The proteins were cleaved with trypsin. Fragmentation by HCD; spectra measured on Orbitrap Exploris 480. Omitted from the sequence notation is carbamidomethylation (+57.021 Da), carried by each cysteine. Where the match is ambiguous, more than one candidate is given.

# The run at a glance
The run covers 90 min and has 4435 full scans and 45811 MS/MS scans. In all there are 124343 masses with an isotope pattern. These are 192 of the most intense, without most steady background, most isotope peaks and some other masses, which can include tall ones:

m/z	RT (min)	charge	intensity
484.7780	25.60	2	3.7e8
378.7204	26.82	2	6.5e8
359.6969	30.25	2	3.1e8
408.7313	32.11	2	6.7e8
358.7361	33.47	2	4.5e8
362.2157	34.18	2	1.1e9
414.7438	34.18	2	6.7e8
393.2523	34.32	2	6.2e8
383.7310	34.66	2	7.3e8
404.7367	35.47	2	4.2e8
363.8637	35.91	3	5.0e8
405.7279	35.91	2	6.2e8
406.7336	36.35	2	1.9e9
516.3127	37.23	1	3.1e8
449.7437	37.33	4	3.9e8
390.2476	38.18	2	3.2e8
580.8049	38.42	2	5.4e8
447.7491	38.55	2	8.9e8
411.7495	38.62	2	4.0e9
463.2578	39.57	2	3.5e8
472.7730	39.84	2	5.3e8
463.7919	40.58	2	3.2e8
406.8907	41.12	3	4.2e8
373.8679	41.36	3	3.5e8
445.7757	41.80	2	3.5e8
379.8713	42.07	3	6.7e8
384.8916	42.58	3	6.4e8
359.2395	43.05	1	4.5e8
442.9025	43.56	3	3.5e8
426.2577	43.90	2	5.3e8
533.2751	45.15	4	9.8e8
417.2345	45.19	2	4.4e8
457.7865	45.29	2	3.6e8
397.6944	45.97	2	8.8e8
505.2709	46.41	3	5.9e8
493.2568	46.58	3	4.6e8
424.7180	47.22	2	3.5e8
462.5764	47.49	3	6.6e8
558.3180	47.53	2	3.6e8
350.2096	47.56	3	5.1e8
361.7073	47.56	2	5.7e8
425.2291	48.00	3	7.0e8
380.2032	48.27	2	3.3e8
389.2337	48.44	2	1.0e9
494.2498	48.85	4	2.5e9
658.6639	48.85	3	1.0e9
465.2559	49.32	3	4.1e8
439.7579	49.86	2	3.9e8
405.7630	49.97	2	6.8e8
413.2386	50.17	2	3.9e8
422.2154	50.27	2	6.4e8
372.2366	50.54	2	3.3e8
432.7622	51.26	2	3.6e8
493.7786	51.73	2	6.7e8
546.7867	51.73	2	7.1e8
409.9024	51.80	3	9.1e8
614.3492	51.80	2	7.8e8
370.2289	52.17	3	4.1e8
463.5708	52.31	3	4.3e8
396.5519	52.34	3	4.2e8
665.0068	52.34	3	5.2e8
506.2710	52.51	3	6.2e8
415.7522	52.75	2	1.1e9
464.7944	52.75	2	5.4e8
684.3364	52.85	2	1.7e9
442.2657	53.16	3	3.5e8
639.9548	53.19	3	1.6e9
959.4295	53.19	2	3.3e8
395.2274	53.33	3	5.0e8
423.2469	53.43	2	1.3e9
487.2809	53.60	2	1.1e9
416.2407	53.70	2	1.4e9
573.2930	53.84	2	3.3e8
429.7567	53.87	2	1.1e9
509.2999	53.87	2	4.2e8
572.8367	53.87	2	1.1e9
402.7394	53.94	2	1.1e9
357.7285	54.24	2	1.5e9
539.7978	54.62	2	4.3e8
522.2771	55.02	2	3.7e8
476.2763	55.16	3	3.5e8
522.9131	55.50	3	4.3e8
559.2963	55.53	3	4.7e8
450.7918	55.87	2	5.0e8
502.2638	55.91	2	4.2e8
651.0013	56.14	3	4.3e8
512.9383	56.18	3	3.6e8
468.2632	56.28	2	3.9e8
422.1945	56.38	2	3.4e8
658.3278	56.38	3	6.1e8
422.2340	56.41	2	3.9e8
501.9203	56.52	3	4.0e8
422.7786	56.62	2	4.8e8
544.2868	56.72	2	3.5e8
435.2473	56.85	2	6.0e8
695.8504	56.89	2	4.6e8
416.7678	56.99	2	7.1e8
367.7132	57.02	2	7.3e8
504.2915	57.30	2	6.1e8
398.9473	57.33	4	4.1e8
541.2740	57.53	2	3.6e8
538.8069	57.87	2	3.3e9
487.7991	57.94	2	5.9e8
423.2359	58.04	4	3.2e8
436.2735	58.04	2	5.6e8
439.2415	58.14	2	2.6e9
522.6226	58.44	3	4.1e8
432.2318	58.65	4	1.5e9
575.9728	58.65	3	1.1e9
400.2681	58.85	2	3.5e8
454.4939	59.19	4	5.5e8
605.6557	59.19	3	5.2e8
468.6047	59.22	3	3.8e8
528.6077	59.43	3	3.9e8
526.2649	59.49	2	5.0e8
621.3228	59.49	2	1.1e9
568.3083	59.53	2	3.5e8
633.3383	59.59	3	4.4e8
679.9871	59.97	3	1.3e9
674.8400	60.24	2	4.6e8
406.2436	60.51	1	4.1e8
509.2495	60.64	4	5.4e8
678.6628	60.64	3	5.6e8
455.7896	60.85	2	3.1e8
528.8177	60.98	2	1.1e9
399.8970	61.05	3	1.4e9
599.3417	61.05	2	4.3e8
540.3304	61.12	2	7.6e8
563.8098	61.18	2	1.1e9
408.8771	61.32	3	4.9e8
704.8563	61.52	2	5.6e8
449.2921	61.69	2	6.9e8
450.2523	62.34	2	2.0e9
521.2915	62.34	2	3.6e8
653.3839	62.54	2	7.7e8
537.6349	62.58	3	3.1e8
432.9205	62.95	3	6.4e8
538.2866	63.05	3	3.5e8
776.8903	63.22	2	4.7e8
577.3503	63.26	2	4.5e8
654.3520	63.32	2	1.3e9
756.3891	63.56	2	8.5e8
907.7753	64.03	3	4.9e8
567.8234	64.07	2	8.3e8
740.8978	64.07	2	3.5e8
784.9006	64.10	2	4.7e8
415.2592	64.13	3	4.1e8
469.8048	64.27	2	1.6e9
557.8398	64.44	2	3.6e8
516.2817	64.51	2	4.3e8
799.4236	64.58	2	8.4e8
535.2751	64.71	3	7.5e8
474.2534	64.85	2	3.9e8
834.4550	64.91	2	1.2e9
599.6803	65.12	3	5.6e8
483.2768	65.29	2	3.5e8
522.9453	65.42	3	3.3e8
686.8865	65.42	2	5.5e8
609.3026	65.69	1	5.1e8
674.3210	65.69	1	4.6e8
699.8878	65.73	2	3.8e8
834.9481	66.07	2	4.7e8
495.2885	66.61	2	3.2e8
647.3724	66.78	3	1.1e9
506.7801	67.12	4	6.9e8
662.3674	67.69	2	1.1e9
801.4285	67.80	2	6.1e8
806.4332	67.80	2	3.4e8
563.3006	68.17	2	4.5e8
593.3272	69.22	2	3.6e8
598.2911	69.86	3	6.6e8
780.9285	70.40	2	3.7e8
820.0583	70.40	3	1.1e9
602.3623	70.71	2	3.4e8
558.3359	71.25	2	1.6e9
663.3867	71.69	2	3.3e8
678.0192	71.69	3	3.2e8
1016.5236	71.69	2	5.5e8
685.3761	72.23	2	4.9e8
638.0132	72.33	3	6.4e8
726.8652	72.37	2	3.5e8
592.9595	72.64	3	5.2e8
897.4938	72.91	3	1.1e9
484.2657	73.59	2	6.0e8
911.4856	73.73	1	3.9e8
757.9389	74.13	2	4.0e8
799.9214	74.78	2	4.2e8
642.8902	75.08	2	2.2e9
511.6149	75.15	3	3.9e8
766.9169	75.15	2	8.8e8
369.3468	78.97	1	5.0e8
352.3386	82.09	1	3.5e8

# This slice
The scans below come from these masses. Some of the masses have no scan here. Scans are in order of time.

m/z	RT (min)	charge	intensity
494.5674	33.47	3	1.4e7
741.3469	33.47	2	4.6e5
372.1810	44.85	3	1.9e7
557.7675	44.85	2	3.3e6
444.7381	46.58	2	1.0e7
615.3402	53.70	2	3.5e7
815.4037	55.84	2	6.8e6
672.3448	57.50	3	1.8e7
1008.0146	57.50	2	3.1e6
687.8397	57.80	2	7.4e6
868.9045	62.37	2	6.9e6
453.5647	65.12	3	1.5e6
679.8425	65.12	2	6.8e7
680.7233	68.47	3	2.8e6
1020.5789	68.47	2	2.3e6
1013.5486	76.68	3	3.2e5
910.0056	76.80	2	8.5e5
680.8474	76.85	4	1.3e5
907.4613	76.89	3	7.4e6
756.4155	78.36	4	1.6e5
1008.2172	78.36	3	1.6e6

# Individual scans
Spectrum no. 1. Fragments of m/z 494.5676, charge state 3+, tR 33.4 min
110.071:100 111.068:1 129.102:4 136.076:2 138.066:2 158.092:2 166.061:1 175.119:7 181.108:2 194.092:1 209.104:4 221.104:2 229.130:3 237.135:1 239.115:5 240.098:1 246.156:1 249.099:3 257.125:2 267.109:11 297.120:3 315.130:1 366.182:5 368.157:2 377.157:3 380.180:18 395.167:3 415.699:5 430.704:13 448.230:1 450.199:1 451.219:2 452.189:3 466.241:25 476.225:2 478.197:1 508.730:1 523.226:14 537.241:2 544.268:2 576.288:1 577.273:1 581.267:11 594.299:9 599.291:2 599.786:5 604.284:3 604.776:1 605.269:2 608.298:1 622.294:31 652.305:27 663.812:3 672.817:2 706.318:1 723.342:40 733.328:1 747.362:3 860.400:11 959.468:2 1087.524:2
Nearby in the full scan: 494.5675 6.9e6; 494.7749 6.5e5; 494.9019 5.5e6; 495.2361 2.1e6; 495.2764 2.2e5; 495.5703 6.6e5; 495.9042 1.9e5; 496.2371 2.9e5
Proposed peptide: HEQGAVHAADGYAR
Assignment confidence: very strong
Ions assigned: 175.119 -> y1, 246.156 -> y2, 466.241 -> y4, 581.267 -> y5, 652.305 -> y6, 723.342 -> y7, 860.400 -> y8, 430.704 -> y8 2+, 959.468 -> y9, 1087.524 -> y11, 544.268 -> y11 2+, 608.298 -> y12 2+, 672.817 -> y13 2+, 267.109 -> b2, 395.167 -> b3, 452.189 -> b4, 523.226 -> b5, 622.294 -> b6, 380.180 -> b7 2+, 415.699 -> b8 2+, 451.219 -> b9 2+, 508.730 -> b10 2+, 537.241 -> b11 2+, 158.092 -> y1-NH3, 229.130 -> y2-NH3, 448.230 -> y4-H2O, 706.318 -> y7-NH3, 599.291 -> y12-H2O 2+, 599.786 -> y12-NH3 2+, 663.812 -> y13-H2O 2+, 249.099 -> b2-H2O, 377.157 -> b3-H2O, 604.284 -> b6-H2O, 605.269 -> b6-NH3, 239.115 -> a2, 594.299 -> a6, 181.108 -> int(HA-CO), 209.104 -> int(HA), 237.135 -> int(VH), 257.125 -> int(QGA), 297.120 -> int(EQG-H2O), 315.130 -> int(EQG), 110.071 -> H immonium, 136.076 -> Y immonium

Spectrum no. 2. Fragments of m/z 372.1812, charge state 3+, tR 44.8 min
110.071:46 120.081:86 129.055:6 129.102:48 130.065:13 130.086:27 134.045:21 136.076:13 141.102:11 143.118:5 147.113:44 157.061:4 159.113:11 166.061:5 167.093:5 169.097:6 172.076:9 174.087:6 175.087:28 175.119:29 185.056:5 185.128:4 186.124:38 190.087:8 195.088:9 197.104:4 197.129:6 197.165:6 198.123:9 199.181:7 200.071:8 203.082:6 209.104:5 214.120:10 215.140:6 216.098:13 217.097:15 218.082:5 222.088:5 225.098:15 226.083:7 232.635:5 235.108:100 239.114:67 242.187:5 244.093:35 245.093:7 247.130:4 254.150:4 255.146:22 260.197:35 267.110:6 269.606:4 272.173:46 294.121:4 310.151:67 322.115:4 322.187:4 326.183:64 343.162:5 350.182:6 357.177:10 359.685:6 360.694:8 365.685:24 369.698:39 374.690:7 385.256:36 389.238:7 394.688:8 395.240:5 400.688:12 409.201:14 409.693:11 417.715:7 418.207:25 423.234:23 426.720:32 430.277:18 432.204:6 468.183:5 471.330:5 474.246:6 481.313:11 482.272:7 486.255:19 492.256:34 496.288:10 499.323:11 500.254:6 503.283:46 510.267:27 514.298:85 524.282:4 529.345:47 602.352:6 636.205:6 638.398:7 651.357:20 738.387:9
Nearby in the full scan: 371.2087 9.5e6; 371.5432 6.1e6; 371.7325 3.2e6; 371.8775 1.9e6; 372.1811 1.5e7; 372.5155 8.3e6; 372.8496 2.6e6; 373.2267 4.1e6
Proposed peptide: DFNSHELPR
Assignment confidence: very strong
Ions assigned: 175.119 -> y1, 272.173 -> y2, 385.256 -> y3, 514.298 -> y4, 651.357 -> y5, 326.183 -> y5 2+, 738.387 -> y6, 369.698 -> y6 2+, 426.720 -> y7 2+, 500.254 -> y8 2+, 255.146 -> y2-NH3, 496.288 -> y4-H2O, 360.694 -> y6-H2O 2+, 417.715 -> y7-H2O 2+, 418.207 -> y7-NH3 2+, 245.093 -> b2-H2O, 235.108 -> a2, 468.183 -> int(NSHE), 110.071 -> H immonium, 120.081 -> F immonium
Probably co-isolated: THALSVNELK (3+, m/z 371.21): 147.113 -> y1, 239.114 -> b2, 260.197 -> y2, 310.151 -> b3, 389.238 -> y3, 423.234 -> b4, 503.283 -> y4, 510.267 -> b5, 602.352 -> y5

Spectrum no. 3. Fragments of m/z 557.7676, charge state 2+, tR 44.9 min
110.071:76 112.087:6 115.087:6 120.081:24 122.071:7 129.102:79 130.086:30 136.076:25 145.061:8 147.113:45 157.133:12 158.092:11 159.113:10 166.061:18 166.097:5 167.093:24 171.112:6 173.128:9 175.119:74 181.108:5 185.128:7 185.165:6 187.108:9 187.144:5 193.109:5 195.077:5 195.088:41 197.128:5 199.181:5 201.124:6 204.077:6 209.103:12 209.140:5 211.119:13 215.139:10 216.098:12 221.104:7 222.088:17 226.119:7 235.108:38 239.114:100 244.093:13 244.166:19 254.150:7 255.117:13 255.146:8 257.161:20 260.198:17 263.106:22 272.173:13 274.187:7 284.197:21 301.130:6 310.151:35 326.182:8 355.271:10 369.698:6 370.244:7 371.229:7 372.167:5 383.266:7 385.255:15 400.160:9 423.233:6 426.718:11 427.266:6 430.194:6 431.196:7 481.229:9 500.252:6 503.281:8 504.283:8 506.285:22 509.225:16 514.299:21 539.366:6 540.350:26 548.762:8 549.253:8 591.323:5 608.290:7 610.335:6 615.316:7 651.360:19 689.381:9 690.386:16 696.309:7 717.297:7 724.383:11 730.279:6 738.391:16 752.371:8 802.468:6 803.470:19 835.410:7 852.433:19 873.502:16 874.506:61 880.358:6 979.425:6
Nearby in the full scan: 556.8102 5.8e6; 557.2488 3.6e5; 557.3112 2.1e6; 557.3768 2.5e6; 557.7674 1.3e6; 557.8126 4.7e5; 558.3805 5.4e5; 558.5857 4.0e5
Same neutral mass as scan 2, at another charge and at about the same time. Recurring here: scan 2's y3, y4, y5, y5 2+, y6, y6 2+, y7 2+ and y8 2+.
Proposed peptide: DFNSHELPR
Assignment confidence: very strong
Ions assigned: 175.119 -> y1, 272.173 -> y2, 385.255 -> y3, 514.299 -> y4, 651.360 -> y5, 326.182 -> y5 2+, 738.391 -> y6, 369.698 -> y6 2+, 852.433 -> y7, 426.718 -> y7 2+, 500.252 -> y8 2+, 263.106 -> b2, 730.279 -> b6, 158.092 -> y1-NH3, 255.146 -> y2-NH3, 835.410 -> y7-NH3, 235.108 -> a2, 548.762 -> precursor-H2O 2+, 549.253 -> precursor-NH3 2+, 110.071 -> H immonium, 112.087 -> R-NH3 immonium, 120.081 -> F immonium
Probably co-isolated: THALSVNELK (2+, m/z 556.31): 147.113 -> y1, 239.114 -> b2, 260.198 -> y2, 310.151 -> b3, 423.233 -> b4, 503.281 -> y4, 689.381 -> y6, 802.468 -> y7, 873.502 -> y8

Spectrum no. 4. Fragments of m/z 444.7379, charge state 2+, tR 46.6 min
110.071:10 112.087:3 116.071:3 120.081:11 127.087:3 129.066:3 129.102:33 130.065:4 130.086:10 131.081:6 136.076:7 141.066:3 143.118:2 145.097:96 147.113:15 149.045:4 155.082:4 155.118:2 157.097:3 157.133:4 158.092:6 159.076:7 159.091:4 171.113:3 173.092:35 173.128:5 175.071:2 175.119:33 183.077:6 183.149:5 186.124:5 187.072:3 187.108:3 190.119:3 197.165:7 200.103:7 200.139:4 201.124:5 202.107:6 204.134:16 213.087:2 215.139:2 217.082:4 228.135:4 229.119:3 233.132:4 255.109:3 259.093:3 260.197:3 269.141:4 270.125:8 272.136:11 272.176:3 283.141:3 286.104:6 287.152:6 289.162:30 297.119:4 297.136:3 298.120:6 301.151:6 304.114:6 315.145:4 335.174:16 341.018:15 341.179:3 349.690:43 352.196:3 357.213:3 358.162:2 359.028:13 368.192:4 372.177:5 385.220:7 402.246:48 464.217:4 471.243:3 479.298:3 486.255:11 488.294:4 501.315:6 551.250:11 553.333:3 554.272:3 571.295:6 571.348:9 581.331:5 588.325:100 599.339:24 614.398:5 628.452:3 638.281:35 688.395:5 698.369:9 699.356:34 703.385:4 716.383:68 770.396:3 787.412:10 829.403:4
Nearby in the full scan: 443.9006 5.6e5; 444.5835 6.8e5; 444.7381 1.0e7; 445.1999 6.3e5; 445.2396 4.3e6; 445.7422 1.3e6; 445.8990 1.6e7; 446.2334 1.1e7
Proposed peptide: TAQWLNR
Assignment confidence: very strong
Ions assigned: 175.119 -> y1, 289.162 -> y2, 402.246 -> y3, 588.325 -> y4, 716.383 -> y5, 173.092 -> b2, 301.151 -> b3, 158.092 -> y1-NH3, 272.136 -> y2-NH3, 385.220 -> y3-NH3, 571.295 -> y4-NH3, 699.356 -> y5-NH3, 770.396 -> y6-NH3, 155.082 -> b2-H2O, 283.141 -> b3-H2O, 145.097 -> a2, 200.103 -> int(AQ), 200.139 -> int(LN-CO), 228.135 -> int(LN), 287.152 -> int(QW-CO), 315.145 -> int(QW), 112.087 -> R-NH3 immonium, 159.091 -> W immonium

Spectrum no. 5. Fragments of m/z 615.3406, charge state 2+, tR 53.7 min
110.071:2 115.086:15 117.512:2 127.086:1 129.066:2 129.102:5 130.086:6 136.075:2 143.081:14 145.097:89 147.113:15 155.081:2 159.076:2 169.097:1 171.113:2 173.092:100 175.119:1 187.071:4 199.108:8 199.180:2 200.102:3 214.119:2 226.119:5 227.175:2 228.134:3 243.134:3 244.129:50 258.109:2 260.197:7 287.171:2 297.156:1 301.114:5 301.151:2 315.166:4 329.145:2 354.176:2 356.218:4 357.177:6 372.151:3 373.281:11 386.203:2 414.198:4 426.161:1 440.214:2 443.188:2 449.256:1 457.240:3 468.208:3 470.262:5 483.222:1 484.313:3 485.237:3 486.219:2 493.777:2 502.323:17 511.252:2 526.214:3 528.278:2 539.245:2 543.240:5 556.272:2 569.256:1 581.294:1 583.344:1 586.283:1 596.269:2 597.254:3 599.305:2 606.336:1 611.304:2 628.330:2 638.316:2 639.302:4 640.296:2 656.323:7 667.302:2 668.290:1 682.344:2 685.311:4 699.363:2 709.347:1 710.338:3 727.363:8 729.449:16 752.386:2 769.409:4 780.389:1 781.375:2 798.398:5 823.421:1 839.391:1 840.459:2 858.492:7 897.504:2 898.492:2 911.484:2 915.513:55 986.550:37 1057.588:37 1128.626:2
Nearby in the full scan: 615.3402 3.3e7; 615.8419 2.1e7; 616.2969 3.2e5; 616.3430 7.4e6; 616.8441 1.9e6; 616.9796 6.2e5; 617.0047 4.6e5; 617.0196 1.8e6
Proposed peptide: TAAAGENIELIK
Assignment confidence: very strong
Ions assigned: 147.113 -> y1, 260.197 -> y2, 373.281 -> y3, 502.323 -> y4, 729.449 -> y6, 858.492 -> y7, 915.513 -> y8, 986.550 -> y9, 493.777 -> y9 2+, 1057.588 -> y10, 1128.626 -> y11, 173.092 -> b2, 244.129 -> b3, 315.166 -> b4, 129.102 -> y1-H2O, 130.086 -> y1-NH3, 484.313 -> y4-H2O, 897.504 -> y8-H2O, 898.492 -> y8-NH3, 449.256 -> y8-H2O 2+, 155.081 -> b2-H2O, 226.119 -> b3-H2O, 297.156 -> b4-H2O, 354.176 -> b5-H2O, 483.222 -> b6-H2O, 839.391 -> b9-H2O, 145.097 -> a2, 287.171 -> a4, 606.336 -> precursor-H2O 2+, 115.086 -> int(AA-CO), 129.066 -> int(AG), 143.081 -> int(AA), 159.076 -> int(GE-CO), 187.071 -> int(GE), 199.180 -> int(LI-CO), 200.102 -> int(AAG), 214.119 -> int(AAA), 227.175 -> int(LI), 228.134 -> int(NI), 243.134 -> int(IE), 258.109 -> int(AGE), 301.114 -> int(GEN), 329.145 -> int(AAGE), 356.218 -> int(IEL), 357.177 -> int(ENI), 372.151 -> int(AGEN), 414.198 -> int(GENI), 470.262 -> int(NIEL), 486.219 -> int(ENIE)

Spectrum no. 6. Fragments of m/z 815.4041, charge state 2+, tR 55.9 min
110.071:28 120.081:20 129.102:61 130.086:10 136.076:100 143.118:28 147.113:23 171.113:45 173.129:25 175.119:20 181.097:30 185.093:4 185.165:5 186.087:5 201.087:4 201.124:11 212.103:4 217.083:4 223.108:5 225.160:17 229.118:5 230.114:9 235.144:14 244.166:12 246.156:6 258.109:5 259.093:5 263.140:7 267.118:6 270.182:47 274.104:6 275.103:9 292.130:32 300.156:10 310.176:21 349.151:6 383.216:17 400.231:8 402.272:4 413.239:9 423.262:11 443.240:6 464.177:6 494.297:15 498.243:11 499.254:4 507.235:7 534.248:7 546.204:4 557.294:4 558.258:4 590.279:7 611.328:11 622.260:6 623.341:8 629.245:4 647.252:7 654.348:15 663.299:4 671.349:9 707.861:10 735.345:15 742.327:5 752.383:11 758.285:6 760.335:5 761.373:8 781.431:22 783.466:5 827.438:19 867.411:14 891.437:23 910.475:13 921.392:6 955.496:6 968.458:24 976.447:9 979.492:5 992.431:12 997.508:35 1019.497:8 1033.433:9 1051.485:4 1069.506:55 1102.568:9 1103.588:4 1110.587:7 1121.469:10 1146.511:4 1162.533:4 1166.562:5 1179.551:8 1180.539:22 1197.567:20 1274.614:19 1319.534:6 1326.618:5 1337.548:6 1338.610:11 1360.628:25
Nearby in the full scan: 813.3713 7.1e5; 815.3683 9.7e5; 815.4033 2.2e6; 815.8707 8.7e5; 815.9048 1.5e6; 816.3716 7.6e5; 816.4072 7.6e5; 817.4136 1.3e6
Proposed peptide: GLVYQTTDEEALYK
Assignment confidence: very strong
Ions assigned: 147.113 -> y1, 310.176 -> y2, 423.262 -> y3, 494.297 -> y4, 623.341 -> y5, 752.383 -> y6, 867.411 -> y7, 968.458 -> y8, 1069.506 -> y9, 1197.567 -> y10, 1360.628 -> y11, 171.113 -> b2, 270.182 -> b3, 129.102 -> y1-H2O, 130.086 -> y1-NH3, 1179.551 -> y10-H2O, 1180.539 -> y10-NH3, 590.279 -> y10-H2O 2+, 143.118 -> a2, 136.076 -> Y immonium
Probably co-isolated: KQDFEESGAEESLSEGLIDHAR (3+, m/z 816.38): 175.119 -> y1, 246.156 -> y2, 383.216 -> y3, 498.243 -> y4, 611.328 -> y5, 781.431 -> y7, 910.475 -> y8, 921.392 -> b8, 992.431 -> b9, 997.508 -> y9, 1110.587 -> y10, 1121.469 -> b10, 1337.548 -> b12

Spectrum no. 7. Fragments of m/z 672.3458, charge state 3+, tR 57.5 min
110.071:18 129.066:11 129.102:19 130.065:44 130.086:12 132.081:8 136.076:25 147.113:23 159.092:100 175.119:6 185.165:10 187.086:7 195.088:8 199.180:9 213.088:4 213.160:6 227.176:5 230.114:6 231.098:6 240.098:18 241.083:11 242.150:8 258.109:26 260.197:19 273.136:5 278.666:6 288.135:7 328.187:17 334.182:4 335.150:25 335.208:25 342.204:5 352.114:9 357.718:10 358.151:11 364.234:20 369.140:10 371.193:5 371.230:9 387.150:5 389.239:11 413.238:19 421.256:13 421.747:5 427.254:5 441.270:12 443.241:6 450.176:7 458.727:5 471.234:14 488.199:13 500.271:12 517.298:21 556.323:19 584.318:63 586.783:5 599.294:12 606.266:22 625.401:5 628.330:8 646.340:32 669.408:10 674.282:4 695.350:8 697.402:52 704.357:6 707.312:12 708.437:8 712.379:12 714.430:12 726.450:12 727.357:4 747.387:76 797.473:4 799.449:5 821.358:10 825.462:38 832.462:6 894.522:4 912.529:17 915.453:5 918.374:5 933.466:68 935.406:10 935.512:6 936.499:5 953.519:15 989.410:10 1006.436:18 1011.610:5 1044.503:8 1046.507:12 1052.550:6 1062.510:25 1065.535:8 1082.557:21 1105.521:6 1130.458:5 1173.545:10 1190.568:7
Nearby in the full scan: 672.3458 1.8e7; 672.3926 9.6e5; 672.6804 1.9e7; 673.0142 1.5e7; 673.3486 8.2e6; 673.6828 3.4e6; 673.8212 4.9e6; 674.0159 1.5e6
Proposed peptide: IIHGYLQQEWTEQELK
Assignment confidence: very strong
Ions assigned: 147.113 -> y1, 260.197 -> y2, 389.239 -> y3, 517.298 -> y4, 646.340 -> y5, 747.387 -> y6, 933.466 -> y7, 1062.510 -> y8, 1190.568 -> y9, 227.176 -> b2, 364.234 -> b3, 421.256 -> b4, 584.318 -> b5, 697.402 -> b6, 825.462 -> b7, 413.238 -> b7 2+, 953.519 -> b8, 1082.557 -> b9, 129.102 -> y1-H2O, 130.086 -> y1-NH3, 371.230 -> y3-H2O, 500.271 -> y4-NH3, 628.330 -> y5-H2O, 915.453 -> y7-H2O, 458.727 -> y7-NH3 2+, 1044.503 -> y8-H2O, 1173.545 -> y9-NH3, 586.783 -> y9-H2O 2+, 935.512 -> b8-H2O, 936.499 -> b8-NH3, 1065.535 -> b9-NH3, 199.180 -> a2, 556.323 -> a5, 669.408 -> a6, 195.088 -> int(HG), 213.088 -> int(TE-H2O), 230.114 -> int(QE-CO), 231.098 -> int(TE), 240.098 -> int(QE-H2O), 242.150 -> int(LQ), 258.109 -> int(QE), 288.135 -> int(WT), 358.151 -> int(HGY), 369.140 -> int(EQE-H2O), 371.193 -> int(QEL), 387.150 -> int(EQE), 471.234 -> int(IHGY), 488.199 -> int(TEQE), 110.071 -> H immonium, 136.076 -> Y immonium, 159.092 -> W immonium

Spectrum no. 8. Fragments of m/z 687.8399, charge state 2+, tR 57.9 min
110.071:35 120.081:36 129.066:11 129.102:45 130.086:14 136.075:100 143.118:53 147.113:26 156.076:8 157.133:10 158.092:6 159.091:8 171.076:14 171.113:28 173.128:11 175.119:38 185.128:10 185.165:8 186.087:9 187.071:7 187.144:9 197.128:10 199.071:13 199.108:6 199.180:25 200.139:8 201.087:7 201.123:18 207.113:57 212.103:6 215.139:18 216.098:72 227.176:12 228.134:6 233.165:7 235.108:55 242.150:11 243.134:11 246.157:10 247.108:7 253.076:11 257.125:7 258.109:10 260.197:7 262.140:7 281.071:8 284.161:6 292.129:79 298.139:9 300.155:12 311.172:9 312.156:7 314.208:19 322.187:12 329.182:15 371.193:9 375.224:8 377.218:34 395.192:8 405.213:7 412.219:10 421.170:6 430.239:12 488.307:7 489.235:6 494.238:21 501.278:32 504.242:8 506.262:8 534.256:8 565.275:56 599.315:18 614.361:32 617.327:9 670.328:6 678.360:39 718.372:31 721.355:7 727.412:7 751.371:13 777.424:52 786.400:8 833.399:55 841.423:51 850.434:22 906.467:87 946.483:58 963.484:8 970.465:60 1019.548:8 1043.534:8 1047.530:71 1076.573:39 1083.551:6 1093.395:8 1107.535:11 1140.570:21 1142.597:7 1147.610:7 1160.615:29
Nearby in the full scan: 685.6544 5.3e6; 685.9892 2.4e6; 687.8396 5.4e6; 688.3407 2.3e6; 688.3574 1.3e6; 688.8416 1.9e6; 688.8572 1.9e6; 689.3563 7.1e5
Proposed peptide: YAGIEYIAAM[Oxidation]TR
Assignment confidence: very strong
Ions assigned: 175.119 -> y1, 494.238 -> y4, 565.275 -> y5, 678.360 -> y6, 841.423 -> y7, 970.465 -> y8, 1083.551 -> y9, 1140.570 -> y10, 235.108 -> b2, 292.129 -> b3, 405.213 -> b4, 534.256 -> b5, 158.092 -> y1-NH3, 430.239 -> y4-CH4SO, 501.278 -> y5-CH4SO, 614.361 -> y6-CH4SO, 777.424 -> y7-CH4SO, 906.467 -> y8-CH4SO, 1019.548 -> y9-CH4SO, 1076.573 -> y10-CH4SO, 1147.610 -> y11-CH4SO, 207.113 -> a2, 377.218 -> a4, 506.262 -> a5, 242.150 -> int(AGI), 300.155 -> int(GIE), 371.193 -> int(AGIE), 136.075 -> Y immonium

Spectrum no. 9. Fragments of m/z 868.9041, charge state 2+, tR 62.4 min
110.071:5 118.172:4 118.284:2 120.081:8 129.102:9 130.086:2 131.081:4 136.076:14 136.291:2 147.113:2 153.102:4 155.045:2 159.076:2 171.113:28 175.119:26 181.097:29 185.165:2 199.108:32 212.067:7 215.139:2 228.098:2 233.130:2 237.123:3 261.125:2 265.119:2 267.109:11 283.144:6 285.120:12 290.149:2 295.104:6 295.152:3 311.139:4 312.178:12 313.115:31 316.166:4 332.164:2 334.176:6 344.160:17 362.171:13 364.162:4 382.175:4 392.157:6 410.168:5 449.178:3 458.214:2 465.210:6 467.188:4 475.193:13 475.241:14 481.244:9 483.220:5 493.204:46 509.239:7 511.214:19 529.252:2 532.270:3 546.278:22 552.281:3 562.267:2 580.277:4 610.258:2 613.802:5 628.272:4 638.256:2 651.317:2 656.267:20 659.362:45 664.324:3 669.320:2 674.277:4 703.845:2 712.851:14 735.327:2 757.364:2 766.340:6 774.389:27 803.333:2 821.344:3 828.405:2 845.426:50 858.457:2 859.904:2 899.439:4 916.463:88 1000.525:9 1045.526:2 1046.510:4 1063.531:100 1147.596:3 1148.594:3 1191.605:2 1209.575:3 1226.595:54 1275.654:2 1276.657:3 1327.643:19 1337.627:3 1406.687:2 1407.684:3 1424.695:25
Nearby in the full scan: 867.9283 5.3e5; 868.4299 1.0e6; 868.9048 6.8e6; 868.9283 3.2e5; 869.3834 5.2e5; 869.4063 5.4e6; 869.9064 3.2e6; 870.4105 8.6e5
Proposed peptide: GN[Ammonia-loss]GTPTYFAADIAYHR
Assignment confidence: moderate
Ions assigned: 175.119 -> y1, 312.178 -> y2, 475.241 -> y3, 546.278 -> y4, 659.362 -> y5, 774.389 -> y6, 845.426 -> y7, 916.463 -> y8, 1063.531 -> y9, 532.270 -> y9 2+, 1226.595 -> y10, 613.802 -> y10 2+, 1327.643 -> y11, 664.324 -> y11 2+, 1424.695 -> y12, 712.851 -> y12 2+, 155.045 -> b2, 212.067 -> b3, 313.115 -> b4, 410.168 -> b5, 511.214 -> b6, 674.277 -> b7, 821.344 -> b8, 295.152 -> y2-NH3, 458.214 -> y3-NH3, 529.252 -> y4-NH3, 757.364 -> y6-NH3, 828.405 -> y7-NH3, 899.439 -> y8-NH3, 1045.526 -> y9-H2O, 1046.510 -> y9-NH3, 1209.575 -> y10-NH3, 1406.687 -> y12-H2O, 703.845 -> y12-H2O 2+, 295.104 -> b4-H2O, 392.157 -> b5-H2O, 493.204 -> b6-H2O, 656.267 -> b7-H2O, 803.333 -> b8-H2O, 285.120 -> a4, 483.220 -> a6, 859.904 -> precursor-H2O 2+, 131.081 -> int(GT-CO), 159.076 -> int(GT), 171.113 -> int(TP-CO), 181.097 -> int(TP-H2O), 199.108 -> int(TP), 237.123 -> int(TY-CO), 265.119 -> int(TY), 283.144 -> int(YF-CO), 290.149 -> int(FAA), 311.139 -> int(YF), 344.160 -> int(PTY-H2O), 362.171 -> int(PTY), 382.175 -> int(YFA), 509.239 -> int(PTYF), 580.277 -> int(PTYFA), 651.317 -> int(PTYFAA), 110.071 -> H immonium, 120.081 -> F immonium, 136.076 -> Y immonium, 1407.684 -> y12-H2O isotope

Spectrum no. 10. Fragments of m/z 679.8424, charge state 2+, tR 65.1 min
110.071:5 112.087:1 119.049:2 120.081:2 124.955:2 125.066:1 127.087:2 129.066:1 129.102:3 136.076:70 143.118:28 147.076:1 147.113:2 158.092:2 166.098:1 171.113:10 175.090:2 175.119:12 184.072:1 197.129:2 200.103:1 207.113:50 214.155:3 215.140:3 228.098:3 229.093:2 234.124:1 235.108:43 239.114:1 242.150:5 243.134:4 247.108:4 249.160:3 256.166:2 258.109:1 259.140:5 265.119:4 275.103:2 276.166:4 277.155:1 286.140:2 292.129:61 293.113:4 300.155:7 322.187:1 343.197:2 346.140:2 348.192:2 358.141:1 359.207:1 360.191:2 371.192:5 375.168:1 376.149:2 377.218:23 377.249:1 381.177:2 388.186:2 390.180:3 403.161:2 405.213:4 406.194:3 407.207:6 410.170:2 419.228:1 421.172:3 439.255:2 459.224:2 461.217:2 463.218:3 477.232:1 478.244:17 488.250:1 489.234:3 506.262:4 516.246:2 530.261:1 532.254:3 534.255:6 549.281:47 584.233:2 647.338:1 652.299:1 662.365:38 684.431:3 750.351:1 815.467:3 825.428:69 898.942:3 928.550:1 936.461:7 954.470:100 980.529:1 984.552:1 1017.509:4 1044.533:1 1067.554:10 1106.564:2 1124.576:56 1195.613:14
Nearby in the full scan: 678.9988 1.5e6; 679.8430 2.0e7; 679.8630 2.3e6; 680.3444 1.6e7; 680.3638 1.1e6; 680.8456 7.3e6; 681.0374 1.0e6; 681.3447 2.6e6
Compared with scan 8, the neutral mass is about 15.99 Da lighter. The peaks in common include scan 8's b2, b3, b4, b5 and y1. Moved by the same mass: scan 8's y4 to 478.244, y5 to 549.281, y6 to 662.365, y7 to 825.428, y8 to 954.470.
Proposed peptide: YAGIEYIAAMTR
Assignment confidence: very strong
Ions assigned: 175.119 -> y1, 276.166 -> y2, 407.207 -> y3, 478.244 -> y4, 549.281 -> y5, 662.365 -> y6, 825.428 -> y7, 954.470 -> y8, 1067.554 -> y9, 1124.576 -> y10, 1195.613 -> y11, 235.108 -> b2, 292.129 -> b3, 405.213 -> b4, 534.255 -> b5, 158.092 -> y1-NH3, 259.140 -> y2-NH3, 390.180 -> y3-NH3, 461.217 -> y4-NH3, 532.254 -> y5-NH3, 936.461 -> y8-H2O, 1106.564 -> y10-H2O, 516.246 -> b5-H2O, 207.113 -> a2, 377.218 -> a4, 506.262 -> a5, 129.066 -> int(AG), 143.118 -> int(GI-CO), 171.113 -> int(GI), 215.140 -> int(IE-CO), 242.150 -> int(AGI), 243.134 -> int(IE), 249.160 -> int(YI-CO), 256.166 -> int(IAA), 265.119 -> int(EY-CO), 275.103 -> int(EY-H2O), 277.155 -> int(YI), 293.113 -> int(EY), 300.155 -> int(GIE), 348.192 -> int(YIA), 371.192 -> int(AGIE), 375.168 -> int(AAMT), 388.186 -> int(IEY-H2O), 406.194 -> int(IEY), 419.228 -> int(YIAA), 463.218 -> int(GIEY), 477.232 -> int(EYIA), 112.087 -> R-NH3 immonium, 136.076 -> Y immonium

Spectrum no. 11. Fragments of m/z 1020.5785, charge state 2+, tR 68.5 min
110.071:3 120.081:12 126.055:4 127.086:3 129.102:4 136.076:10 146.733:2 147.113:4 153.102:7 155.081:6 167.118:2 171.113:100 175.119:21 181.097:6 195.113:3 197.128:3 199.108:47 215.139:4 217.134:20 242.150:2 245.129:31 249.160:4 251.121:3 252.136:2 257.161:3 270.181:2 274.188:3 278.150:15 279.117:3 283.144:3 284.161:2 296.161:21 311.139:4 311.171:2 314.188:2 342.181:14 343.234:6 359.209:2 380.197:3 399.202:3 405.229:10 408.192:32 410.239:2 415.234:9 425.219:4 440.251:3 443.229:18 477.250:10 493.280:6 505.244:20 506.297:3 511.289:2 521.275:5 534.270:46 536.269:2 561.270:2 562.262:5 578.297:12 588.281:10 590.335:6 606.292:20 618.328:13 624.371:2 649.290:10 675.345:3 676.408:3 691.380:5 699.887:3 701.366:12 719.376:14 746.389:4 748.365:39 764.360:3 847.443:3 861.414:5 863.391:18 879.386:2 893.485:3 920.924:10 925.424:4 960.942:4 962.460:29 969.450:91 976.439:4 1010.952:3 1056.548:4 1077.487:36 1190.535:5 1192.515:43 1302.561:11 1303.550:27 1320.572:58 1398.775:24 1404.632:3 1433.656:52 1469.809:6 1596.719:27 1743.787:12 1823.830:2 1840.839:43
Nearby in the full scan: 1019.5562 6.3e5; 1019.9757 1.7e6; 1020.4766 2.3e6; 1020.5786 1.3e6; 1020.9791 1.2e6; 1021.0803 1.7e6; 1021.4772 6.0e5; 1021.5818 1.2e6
Proposed peptide: GVLTSLAPAANQQLGLYPVK
Assignment confidence: strong
Ions assigned: 147.113 -> y1, 343.234 -> y3, 506.297 -> y4, 676.408 -> y6, 1398.775 -> y13, 699.887 -> y13 2+, 1469.809 -> y14, 270.181 -> b3, 691.380 -> y13-NH3 2+, 440.251 -> b5-H2O, 624.371 -> b7-H2O, 129.102 -> a2, 136.076 -> Y immonium
Probably co-isolated: TPPFYIQDDVDVDEMVR (2+, m/z 1019.98): 175.119 -> y1, 199.108 -> b2, 274.188 -> y2, 296.161 -> b3, 405.229 -> y3, 443.229 -> b4, 534.270 -> y4, 606.292 -> b5, 719.376 -> b6, 748.365 -> y6, 863.391 -> y7, 962.460 -> b8, 1077.487 -> b9, 1192.515 -> y10, 1320.572 -> y11, 1433.656 -> y12, 1596.719 -> y13, 1743.787 -> y14, 1840.839 -> y15

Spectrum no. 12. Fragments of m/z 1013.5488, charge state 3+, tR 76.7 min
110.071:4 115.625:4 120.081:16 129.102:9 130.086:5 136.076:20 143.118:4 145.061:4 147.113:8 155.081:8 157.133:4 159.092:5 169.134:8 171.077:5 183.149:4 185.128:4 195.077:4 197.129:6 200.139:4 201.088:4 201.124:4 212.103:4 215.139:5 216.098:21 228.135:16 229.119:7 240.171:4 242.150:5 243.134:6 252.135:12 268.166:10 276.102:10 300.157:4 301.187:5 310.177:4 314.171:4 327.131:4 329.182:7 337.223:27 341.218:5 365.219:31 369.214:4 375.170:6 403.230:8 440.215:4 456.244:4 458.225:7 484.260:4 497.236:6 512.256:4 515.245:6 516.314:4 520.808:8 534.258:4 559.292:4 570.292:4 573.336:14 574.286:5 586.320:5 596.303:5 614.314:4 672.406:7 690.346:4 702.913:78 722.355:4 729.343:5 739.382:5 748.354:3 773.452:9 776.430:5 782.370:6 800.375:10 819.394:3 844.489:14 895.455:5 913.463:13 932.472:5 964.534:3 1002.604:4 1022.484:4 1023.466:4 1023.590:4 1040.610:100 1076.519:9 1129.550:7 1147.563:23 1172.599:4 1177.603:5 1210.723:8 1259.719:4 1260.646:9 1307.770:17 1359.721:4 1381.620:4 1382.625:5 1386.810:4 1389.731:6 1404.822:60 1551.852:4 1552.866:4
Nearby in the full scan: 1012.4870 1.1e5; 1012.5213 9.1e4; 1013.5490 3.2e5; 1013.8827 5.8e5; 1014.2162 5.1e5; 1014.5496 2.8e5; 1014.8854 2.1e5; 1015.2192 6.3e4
Proposed peptide: SGALEGVDALYAIVQM[Oxidation]PPGIPVATVGINAAK
Assignment confidence: very strong
Ions assigned: 147.113 -> y1, 403.230 -> y4, 516.314 -> y5, 573.336 -> y6, 672.406 -> y7, 773.452 -> y8, 844.489 -> y9, 1040.610 -> y11, 520.808 -> y11 2+, 1210.723 -> y13, 1307.770 -> y14, 1404.822 -> y15, 702.913 -> y15 2+, 1551.852 -> y16, 776.430 -> y16 2+, 145.061 -> b2, 216.098 -> b3, 329.182 -> b4, 458.225 -> b5, 515.245 -> b6, 614.314 -> b7, 729.343 -> b8, 800.375 -> b9, 913.463 -> b10, 1076.519 -> b11, 1147.563 -> b12, 1260.646 -> b13, 1359.721 -> b14, 129.102 -> y1-H2O, 130.086 -> y1-NH3, 200.139 -> y2-H2O, 201.124 -> y2-NH3, 1023.590 -> y11-NH3, 1386.810 -> y15-H2O, 440.215 -> b5-H2O, 497.236 -> b6-H2O, 596.303 -> b7-H2O, 782.370 -> b9-H2O, 895.455 -> b10-H2O, 1129.550 -> b12-H2O, 301.187 -> a4, 586.320 -> a7, 155.081 -> int(PG), 157.133 -> int(AL-CO), 169.134 -> int(PV-CO), 185.128 -> int(AL), 197.129 -> int(PV), 215.139 -> int(LE-CO), 228.135 -> int(VQ), 242.150 -> int(GAL), 243.134 -> int(LE), 252.135 -> int(PPG), 268.166 -> int(PGI), 276.102 -> int(QM[Oxidation]), 300.157 -> int(LEG), 314.171 -> int(ALE), 341.218 -> int(IVQ), 365.219 -> int(PPGI), 369.214 -> int(PVAT), 375.170 -> int(VQM[Oxidation]), 136.076 -> Y immonium, 1552.866 -> y16 isotope

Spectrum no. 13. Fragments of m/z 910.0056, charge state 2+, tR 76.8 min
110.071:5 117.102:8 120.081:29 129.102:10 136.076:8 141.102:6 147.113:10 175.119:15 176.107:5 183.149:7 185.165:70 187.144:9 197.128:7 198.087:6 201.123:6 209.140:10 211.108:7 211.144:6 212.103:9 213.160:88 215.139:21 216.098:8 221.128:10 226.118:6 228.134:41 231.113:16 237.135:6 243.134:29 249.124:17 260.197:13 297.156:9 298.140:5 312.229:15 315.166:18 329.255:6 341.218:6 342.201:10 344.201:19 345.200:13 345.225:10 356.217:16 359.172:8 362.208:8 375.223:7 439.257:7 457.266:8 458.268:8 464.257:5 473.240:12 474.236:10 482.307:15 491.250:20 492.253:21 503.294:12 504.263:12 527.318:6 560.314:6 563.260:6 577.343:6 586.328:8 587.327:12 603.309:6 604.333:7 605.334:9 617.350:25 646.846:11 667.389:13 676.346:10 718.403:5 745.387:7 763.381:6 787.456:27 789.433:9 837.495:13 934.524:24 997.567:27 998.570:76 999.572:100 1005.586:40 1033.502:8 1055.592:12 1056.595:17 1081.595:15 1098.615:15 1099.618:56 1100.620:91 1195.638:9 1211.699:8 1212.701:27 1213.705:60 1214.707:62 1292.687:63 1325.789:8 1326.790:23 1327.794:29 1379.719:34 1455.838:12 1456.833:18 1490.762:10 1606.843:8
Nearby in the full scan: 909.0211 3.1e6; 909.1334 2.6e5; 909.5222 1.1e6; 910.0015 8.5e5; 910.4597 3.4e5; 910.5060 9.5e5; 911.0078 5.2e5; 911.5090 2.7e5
Proposed peptide: VIVQSPNFFGIIEDLK
Assignment confidence: very strong
Ions assigned: 147.113 -> y1, 260.197 -> y2, 375.223 -> y3, 504.263 -> y4, 617.350 -> y5, 787.456 -> y7, 934.524 -> y8, 1081.595 -> y9, 1195.638 -> y10, 1292.687 -> y11, 646.846 -> y11 2+, 1379.719 -> y12, 1606.843 -> y14, 213.160 -> b2, 312.229 -> b3, 527.318 -> b5, 129.102 -> y1-H2O, 1490.762 -> y13-NH3, 745.387 -> y13-H2O 2+, 185.165 -> a2, 297.156 -> int(VQS-H2O), 315.166 -> int(VQS), 341.218 -> int(IVQ), 356.217 -> int(IIE), 359.172 -> int(PNF), 563.260 -> int(PNFFG), 676.346 -> int(PNFFGI), 120.081 -> F immonium

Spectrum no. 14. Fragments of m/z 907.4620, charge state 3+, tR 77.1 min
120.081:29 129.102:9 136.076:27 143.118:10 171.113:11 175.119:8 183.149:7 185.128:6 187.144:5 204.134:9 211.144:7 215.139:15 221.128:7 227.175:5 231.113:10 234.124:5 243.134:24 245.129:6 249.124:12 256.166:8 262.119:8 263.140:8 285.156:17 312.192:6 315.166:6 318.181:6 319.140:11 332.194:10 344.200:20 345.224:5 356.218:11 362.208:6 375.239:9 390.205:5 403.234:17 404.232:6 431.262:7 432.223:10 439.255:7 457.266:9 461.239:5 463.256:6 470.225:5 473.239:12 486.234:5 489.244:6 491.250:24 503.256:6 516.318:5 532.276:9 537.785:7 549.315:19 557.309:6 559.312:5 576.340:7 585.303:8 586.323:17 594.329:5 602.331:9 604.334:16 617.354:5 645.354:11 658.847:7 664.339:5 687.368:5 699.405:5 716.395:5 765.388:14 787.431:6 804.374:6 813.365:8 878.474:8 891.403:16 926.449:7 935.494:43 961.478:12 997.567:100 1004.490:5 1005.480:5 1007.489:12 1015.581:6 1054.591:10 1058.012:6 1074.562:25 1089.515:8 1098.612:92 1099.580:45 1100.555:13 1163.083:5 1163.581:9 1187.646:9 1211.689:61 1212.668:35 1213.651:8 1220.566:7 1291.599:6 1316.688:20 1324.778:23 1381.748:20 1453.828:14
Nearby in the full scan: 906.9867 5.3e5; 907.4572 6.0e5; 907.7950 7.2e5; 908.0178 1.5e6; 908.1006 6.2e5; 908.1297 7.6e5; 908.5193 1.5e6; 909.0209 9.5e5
Proposed peptide: TFYHPTTLLIEIADTLSDEEVQGK
Assignment confidence: very strong
Ions assigned: 204.134 -> y2, 332.194 -> y3, 431.262 -> y4, 804.374 -> y7, 891.403 -> y8, 1004.490 -> y9, 1220.566 -> y11, 1291.599 -> y12, 249.124 -> b2, 961.478 -> b8, 1074.562 -> b9, 537.785 -> b9 2+, 1187.646 -> b10, 594.329 -> b10 2+, 1316.688 -> b11, 658.847 -> b11 2+, 129.102 -> y1-H2O, 315.166 -> y3-NH3, 231.113 -> b2-H2O, 221.128 -> a2, 120.081 -> F immonium, 136.076 -> Y immonium
Probably co-isolated: AVNFGLIYGLTDFGLGR (2+, m/z 906.99): 171.113 -> b2, 175.119 -> y1, 285.156 -> b3, 345.224 -> y3, 432.223 -> b4, 489.244 -> b5, 549.315 -> y5, 602.331 -> b6, 664.339 -> y6, 765.388 -> y7, 878.474 -> b8, 935.494 -> b9, 1381.748 -> y13

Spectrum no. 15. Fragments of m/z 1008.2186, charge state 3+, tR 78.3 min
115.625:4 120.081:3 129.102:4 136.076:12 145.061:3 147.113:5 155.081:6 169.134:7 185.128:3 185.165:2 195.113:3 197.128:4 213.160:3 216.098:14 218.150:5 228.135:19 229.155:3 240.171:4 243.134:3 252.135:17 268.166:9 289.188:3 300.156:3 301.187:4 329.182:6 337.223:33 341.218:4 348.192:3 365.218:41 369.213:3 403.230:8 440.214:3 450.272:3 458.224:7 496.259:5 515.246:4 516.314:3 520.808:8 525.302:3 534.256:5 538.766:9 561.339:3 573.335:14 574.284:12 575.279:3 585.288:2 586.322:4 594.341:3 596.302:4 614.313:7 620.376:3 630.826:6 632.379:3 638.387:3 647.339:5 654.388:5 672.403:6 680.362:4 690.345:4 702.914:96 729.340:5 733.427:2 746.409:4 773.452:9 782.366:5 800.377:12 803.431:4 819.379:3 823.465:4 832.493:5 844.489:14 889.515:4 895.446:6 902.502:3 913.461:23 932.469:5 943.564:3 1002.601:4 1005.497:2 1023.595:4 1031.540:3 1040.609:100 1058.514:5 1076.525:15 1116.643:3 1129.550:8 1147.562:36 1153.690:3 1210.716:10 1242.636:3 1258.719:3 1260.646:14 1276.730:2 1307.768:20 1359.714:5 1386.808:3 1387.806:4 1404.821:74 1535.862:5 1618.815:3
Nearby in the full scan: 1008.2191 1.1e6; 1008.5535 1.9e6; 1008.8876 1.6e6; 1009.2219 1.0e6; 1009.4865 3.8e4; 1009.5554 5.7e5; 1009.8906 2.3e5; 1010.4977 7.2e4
Against scan 12, this peptide measures about 15.99 Da lighter. Shared peaks include that scan's y8, y9, y11, y11 2+, y13, y14, y15 and y15 2+. Shifted by that mass: that scan's y16 to 1535.862.
Proposed peptide: SGALEGVDALYAIVQMPPGIPVATVGINAAK
Assignment confidence: very strong
Ions assigned: 147.113 -> y1, 218.150 -> y2, 289.188 -> y3, 403.230 -> y4, 516.314 -> y5, 573.335 -> y6, 672.403 -> y7, 773.452 -> y8, 844.489 -> y9, 943.564 -> y10, 1040.609 -> y11, 520.808 -> y11 2+, 1153.690 -> y12, 1210.716 -> y13, 1307.768 -> y14, 654.388 -> y14 2+, 1404.821 -> y15, 702.914 -> y15 2+, 1535.862 -> y16, 145.061 -> b2, 216.098 -> b3, 329.182 -> b4, 458.224 -> b5, 515.246 -> b6, 614.313 -> b7, 729.340 -> b8, 800.377 -> b9, 913.461 -> b10, 1076.525 -> b11, 1147.562 -> b12, 1260.646 -> b13, 1359.714 -> b14, 1618.815 -> b16, 129.102 -> y1-H2O, 1386.808 -> y15-H2O, 1387.806 -> y15-NH3, 823.465 -> y17-H2O 2+, 440.214 -> b5-H2O, 596.302 -> b7-H2O, 782.366 -> b9-H2O, 895.446 -> b10-H2O, 1058.514 -> b11-H2O, 1129.550 -> b12-H2O, 1242.636 -> b13-H2O, 301.187 -> a4, 586.322 -> a7, 155.081 -> int(PG), 169.134 -> int(PV-CO), 185.128 -> int(AL), 185.165 -> int(IV-CO), 195.113 -> int(PP), 197.128 -> int(PV), 213.160 -> int(IV), 228.135 -> int(VQ), 243.134 -> int(LE), 252.135 -> int(PPG), 268.166 -> int(PGI), 300.156 -> int(LEG), 341.218 -> int(IVQ), 348.192 -> int(ALY), 365.218 -> int(PPGI), 369.213 -> int(PVAT), 525.302 -> int(PVATVG), 561.339 -> int(PPGIPV), 136.076 -> Y immonium

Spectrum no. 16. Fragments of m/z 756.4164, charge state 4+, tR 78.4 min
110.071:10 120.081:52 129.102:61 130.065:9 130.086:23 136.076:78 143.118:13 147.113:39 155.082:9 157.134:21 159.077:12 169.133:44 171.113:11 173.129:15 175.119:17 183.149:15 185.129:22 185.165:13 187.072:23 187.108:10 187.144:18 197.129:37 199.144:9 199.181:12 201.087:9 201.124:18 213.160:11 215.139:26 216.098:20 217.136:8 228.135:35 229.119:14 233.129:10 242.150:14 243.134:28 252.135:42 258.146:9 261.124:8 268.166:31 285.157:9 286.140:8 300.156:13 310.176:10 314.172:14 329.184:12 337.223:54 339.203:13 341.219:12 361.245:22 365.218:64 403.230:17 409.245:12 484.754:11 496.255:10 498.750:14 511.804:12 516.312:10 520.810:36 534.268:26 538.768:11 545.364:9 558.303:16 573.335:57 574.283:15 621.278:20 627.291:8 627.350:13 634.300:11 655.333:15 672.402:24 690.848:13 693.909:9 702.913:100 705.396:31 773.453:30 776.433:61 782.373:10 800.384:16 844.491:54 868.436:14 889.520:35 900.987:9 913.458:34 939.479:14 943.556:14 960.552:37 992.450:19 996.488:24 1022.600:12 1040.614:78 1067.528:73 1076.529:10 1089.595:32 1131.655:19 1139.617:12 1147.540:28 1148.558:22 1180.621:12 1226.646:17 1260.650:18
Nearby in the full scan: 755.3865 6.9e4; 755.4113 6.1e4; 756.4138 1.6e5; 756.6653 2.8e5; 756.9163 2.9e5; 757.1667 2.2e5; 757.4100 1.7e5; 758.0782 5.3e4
The same neutral mass as scan 15, at another charge and at about the same time. Recurring here: that scan's y6, y7, y8, y9, y10, y11, y11 2+ and y15 2+.
Proposed peptide: SGALEGVDALYAIVQMPPGIPVATVGINAAK
Assignment confidence: very strong
Ions assigned: 147.113 -> y1, 403.230 -> y4, 516.312 -> y5, 573.335 -> y6, 672.402 -> y7, 773.453 -> y8, 844.491 -> y9, 943.556 -> y10, 1040.614 -> y11, 520.810 -> y11 2+, 702.913 -> y15 2+, 216.098 -> b3, 329.184 -> b4, 800.384 -> b9, 913.458 -> b10, 1076.529 -> b11, 1260.650 -> b13, 129.102 -> y1-H2O, 130.086 -> y1-NH3, 201.124 -> y2-NH3, 1022.600 -> y11-H2O, 511.804 -> y11-H2O 2+, 693.909 -> y15-H2O 2+, 782.373 -> b9-H2O, 242.150 -> int(GAL), 252.135 -> int(PPG), 258.146 -> int(TVG), 268.166 -> int(PGI), 285.157 -> int(GIN), 286.140 -> int(EGV), 300.156 -> int(LEG), 314.172 -> int(ALE), 341.219 -> int(IVQ), 365.218 -> int(PPGI), 136.076 -> Y immonium

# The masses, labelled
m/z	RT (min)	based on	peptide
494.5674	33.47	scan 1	HEQGAVHAADGYAR
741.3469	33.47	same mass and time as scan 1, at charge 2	HEQGAVHAADGYAR
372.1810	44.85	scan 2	DFNSHELPR
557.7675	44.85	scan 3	DFNSHELPR
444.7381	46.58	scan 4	TAQWLNR
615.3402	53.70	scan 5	TAAAGENIELIK
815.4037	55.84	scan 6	GLVYQTTDEEALYK
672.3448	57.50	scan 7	IIHGYLQQEWTEQELK
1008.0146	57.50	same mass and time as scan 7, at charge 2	IIHGYLQQEWTEQELK
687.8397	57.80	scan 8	YAGIEYIAAM[Oxidation]TR
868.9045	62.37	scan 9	GN[Ammonia-loss]GTPTYFAADIAYHR (uncertain)
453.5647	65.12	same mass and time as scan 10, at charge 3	YAGIEYIAAMTR
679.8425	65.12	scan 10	YAGIEYIAAMTR
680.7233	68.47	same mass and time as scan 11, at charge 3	GVLTSLAPAANQQLGLYPVK
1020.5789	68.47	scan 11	GVLTSLAPAANQQLGLYPVK
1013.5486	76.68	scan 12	SGALEGVDALYAIVQM[Oxidation]PPGIPVATVGINAAK
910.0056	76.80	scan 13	VIVQSPNFFGIIEDLK
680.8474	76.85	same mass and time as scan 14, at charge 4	TFYHPTTLLIEIADTLSDEEVQGK
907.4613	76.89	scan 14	TFYHPTTLLIEIADTLSDEEVQGK
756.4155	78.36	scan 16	SGALEGVDALYAIVQMPPGIPVATVGINAAK
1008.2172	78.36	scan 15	SGALEGVDALYAIVQMPPGIPVATVGINAAK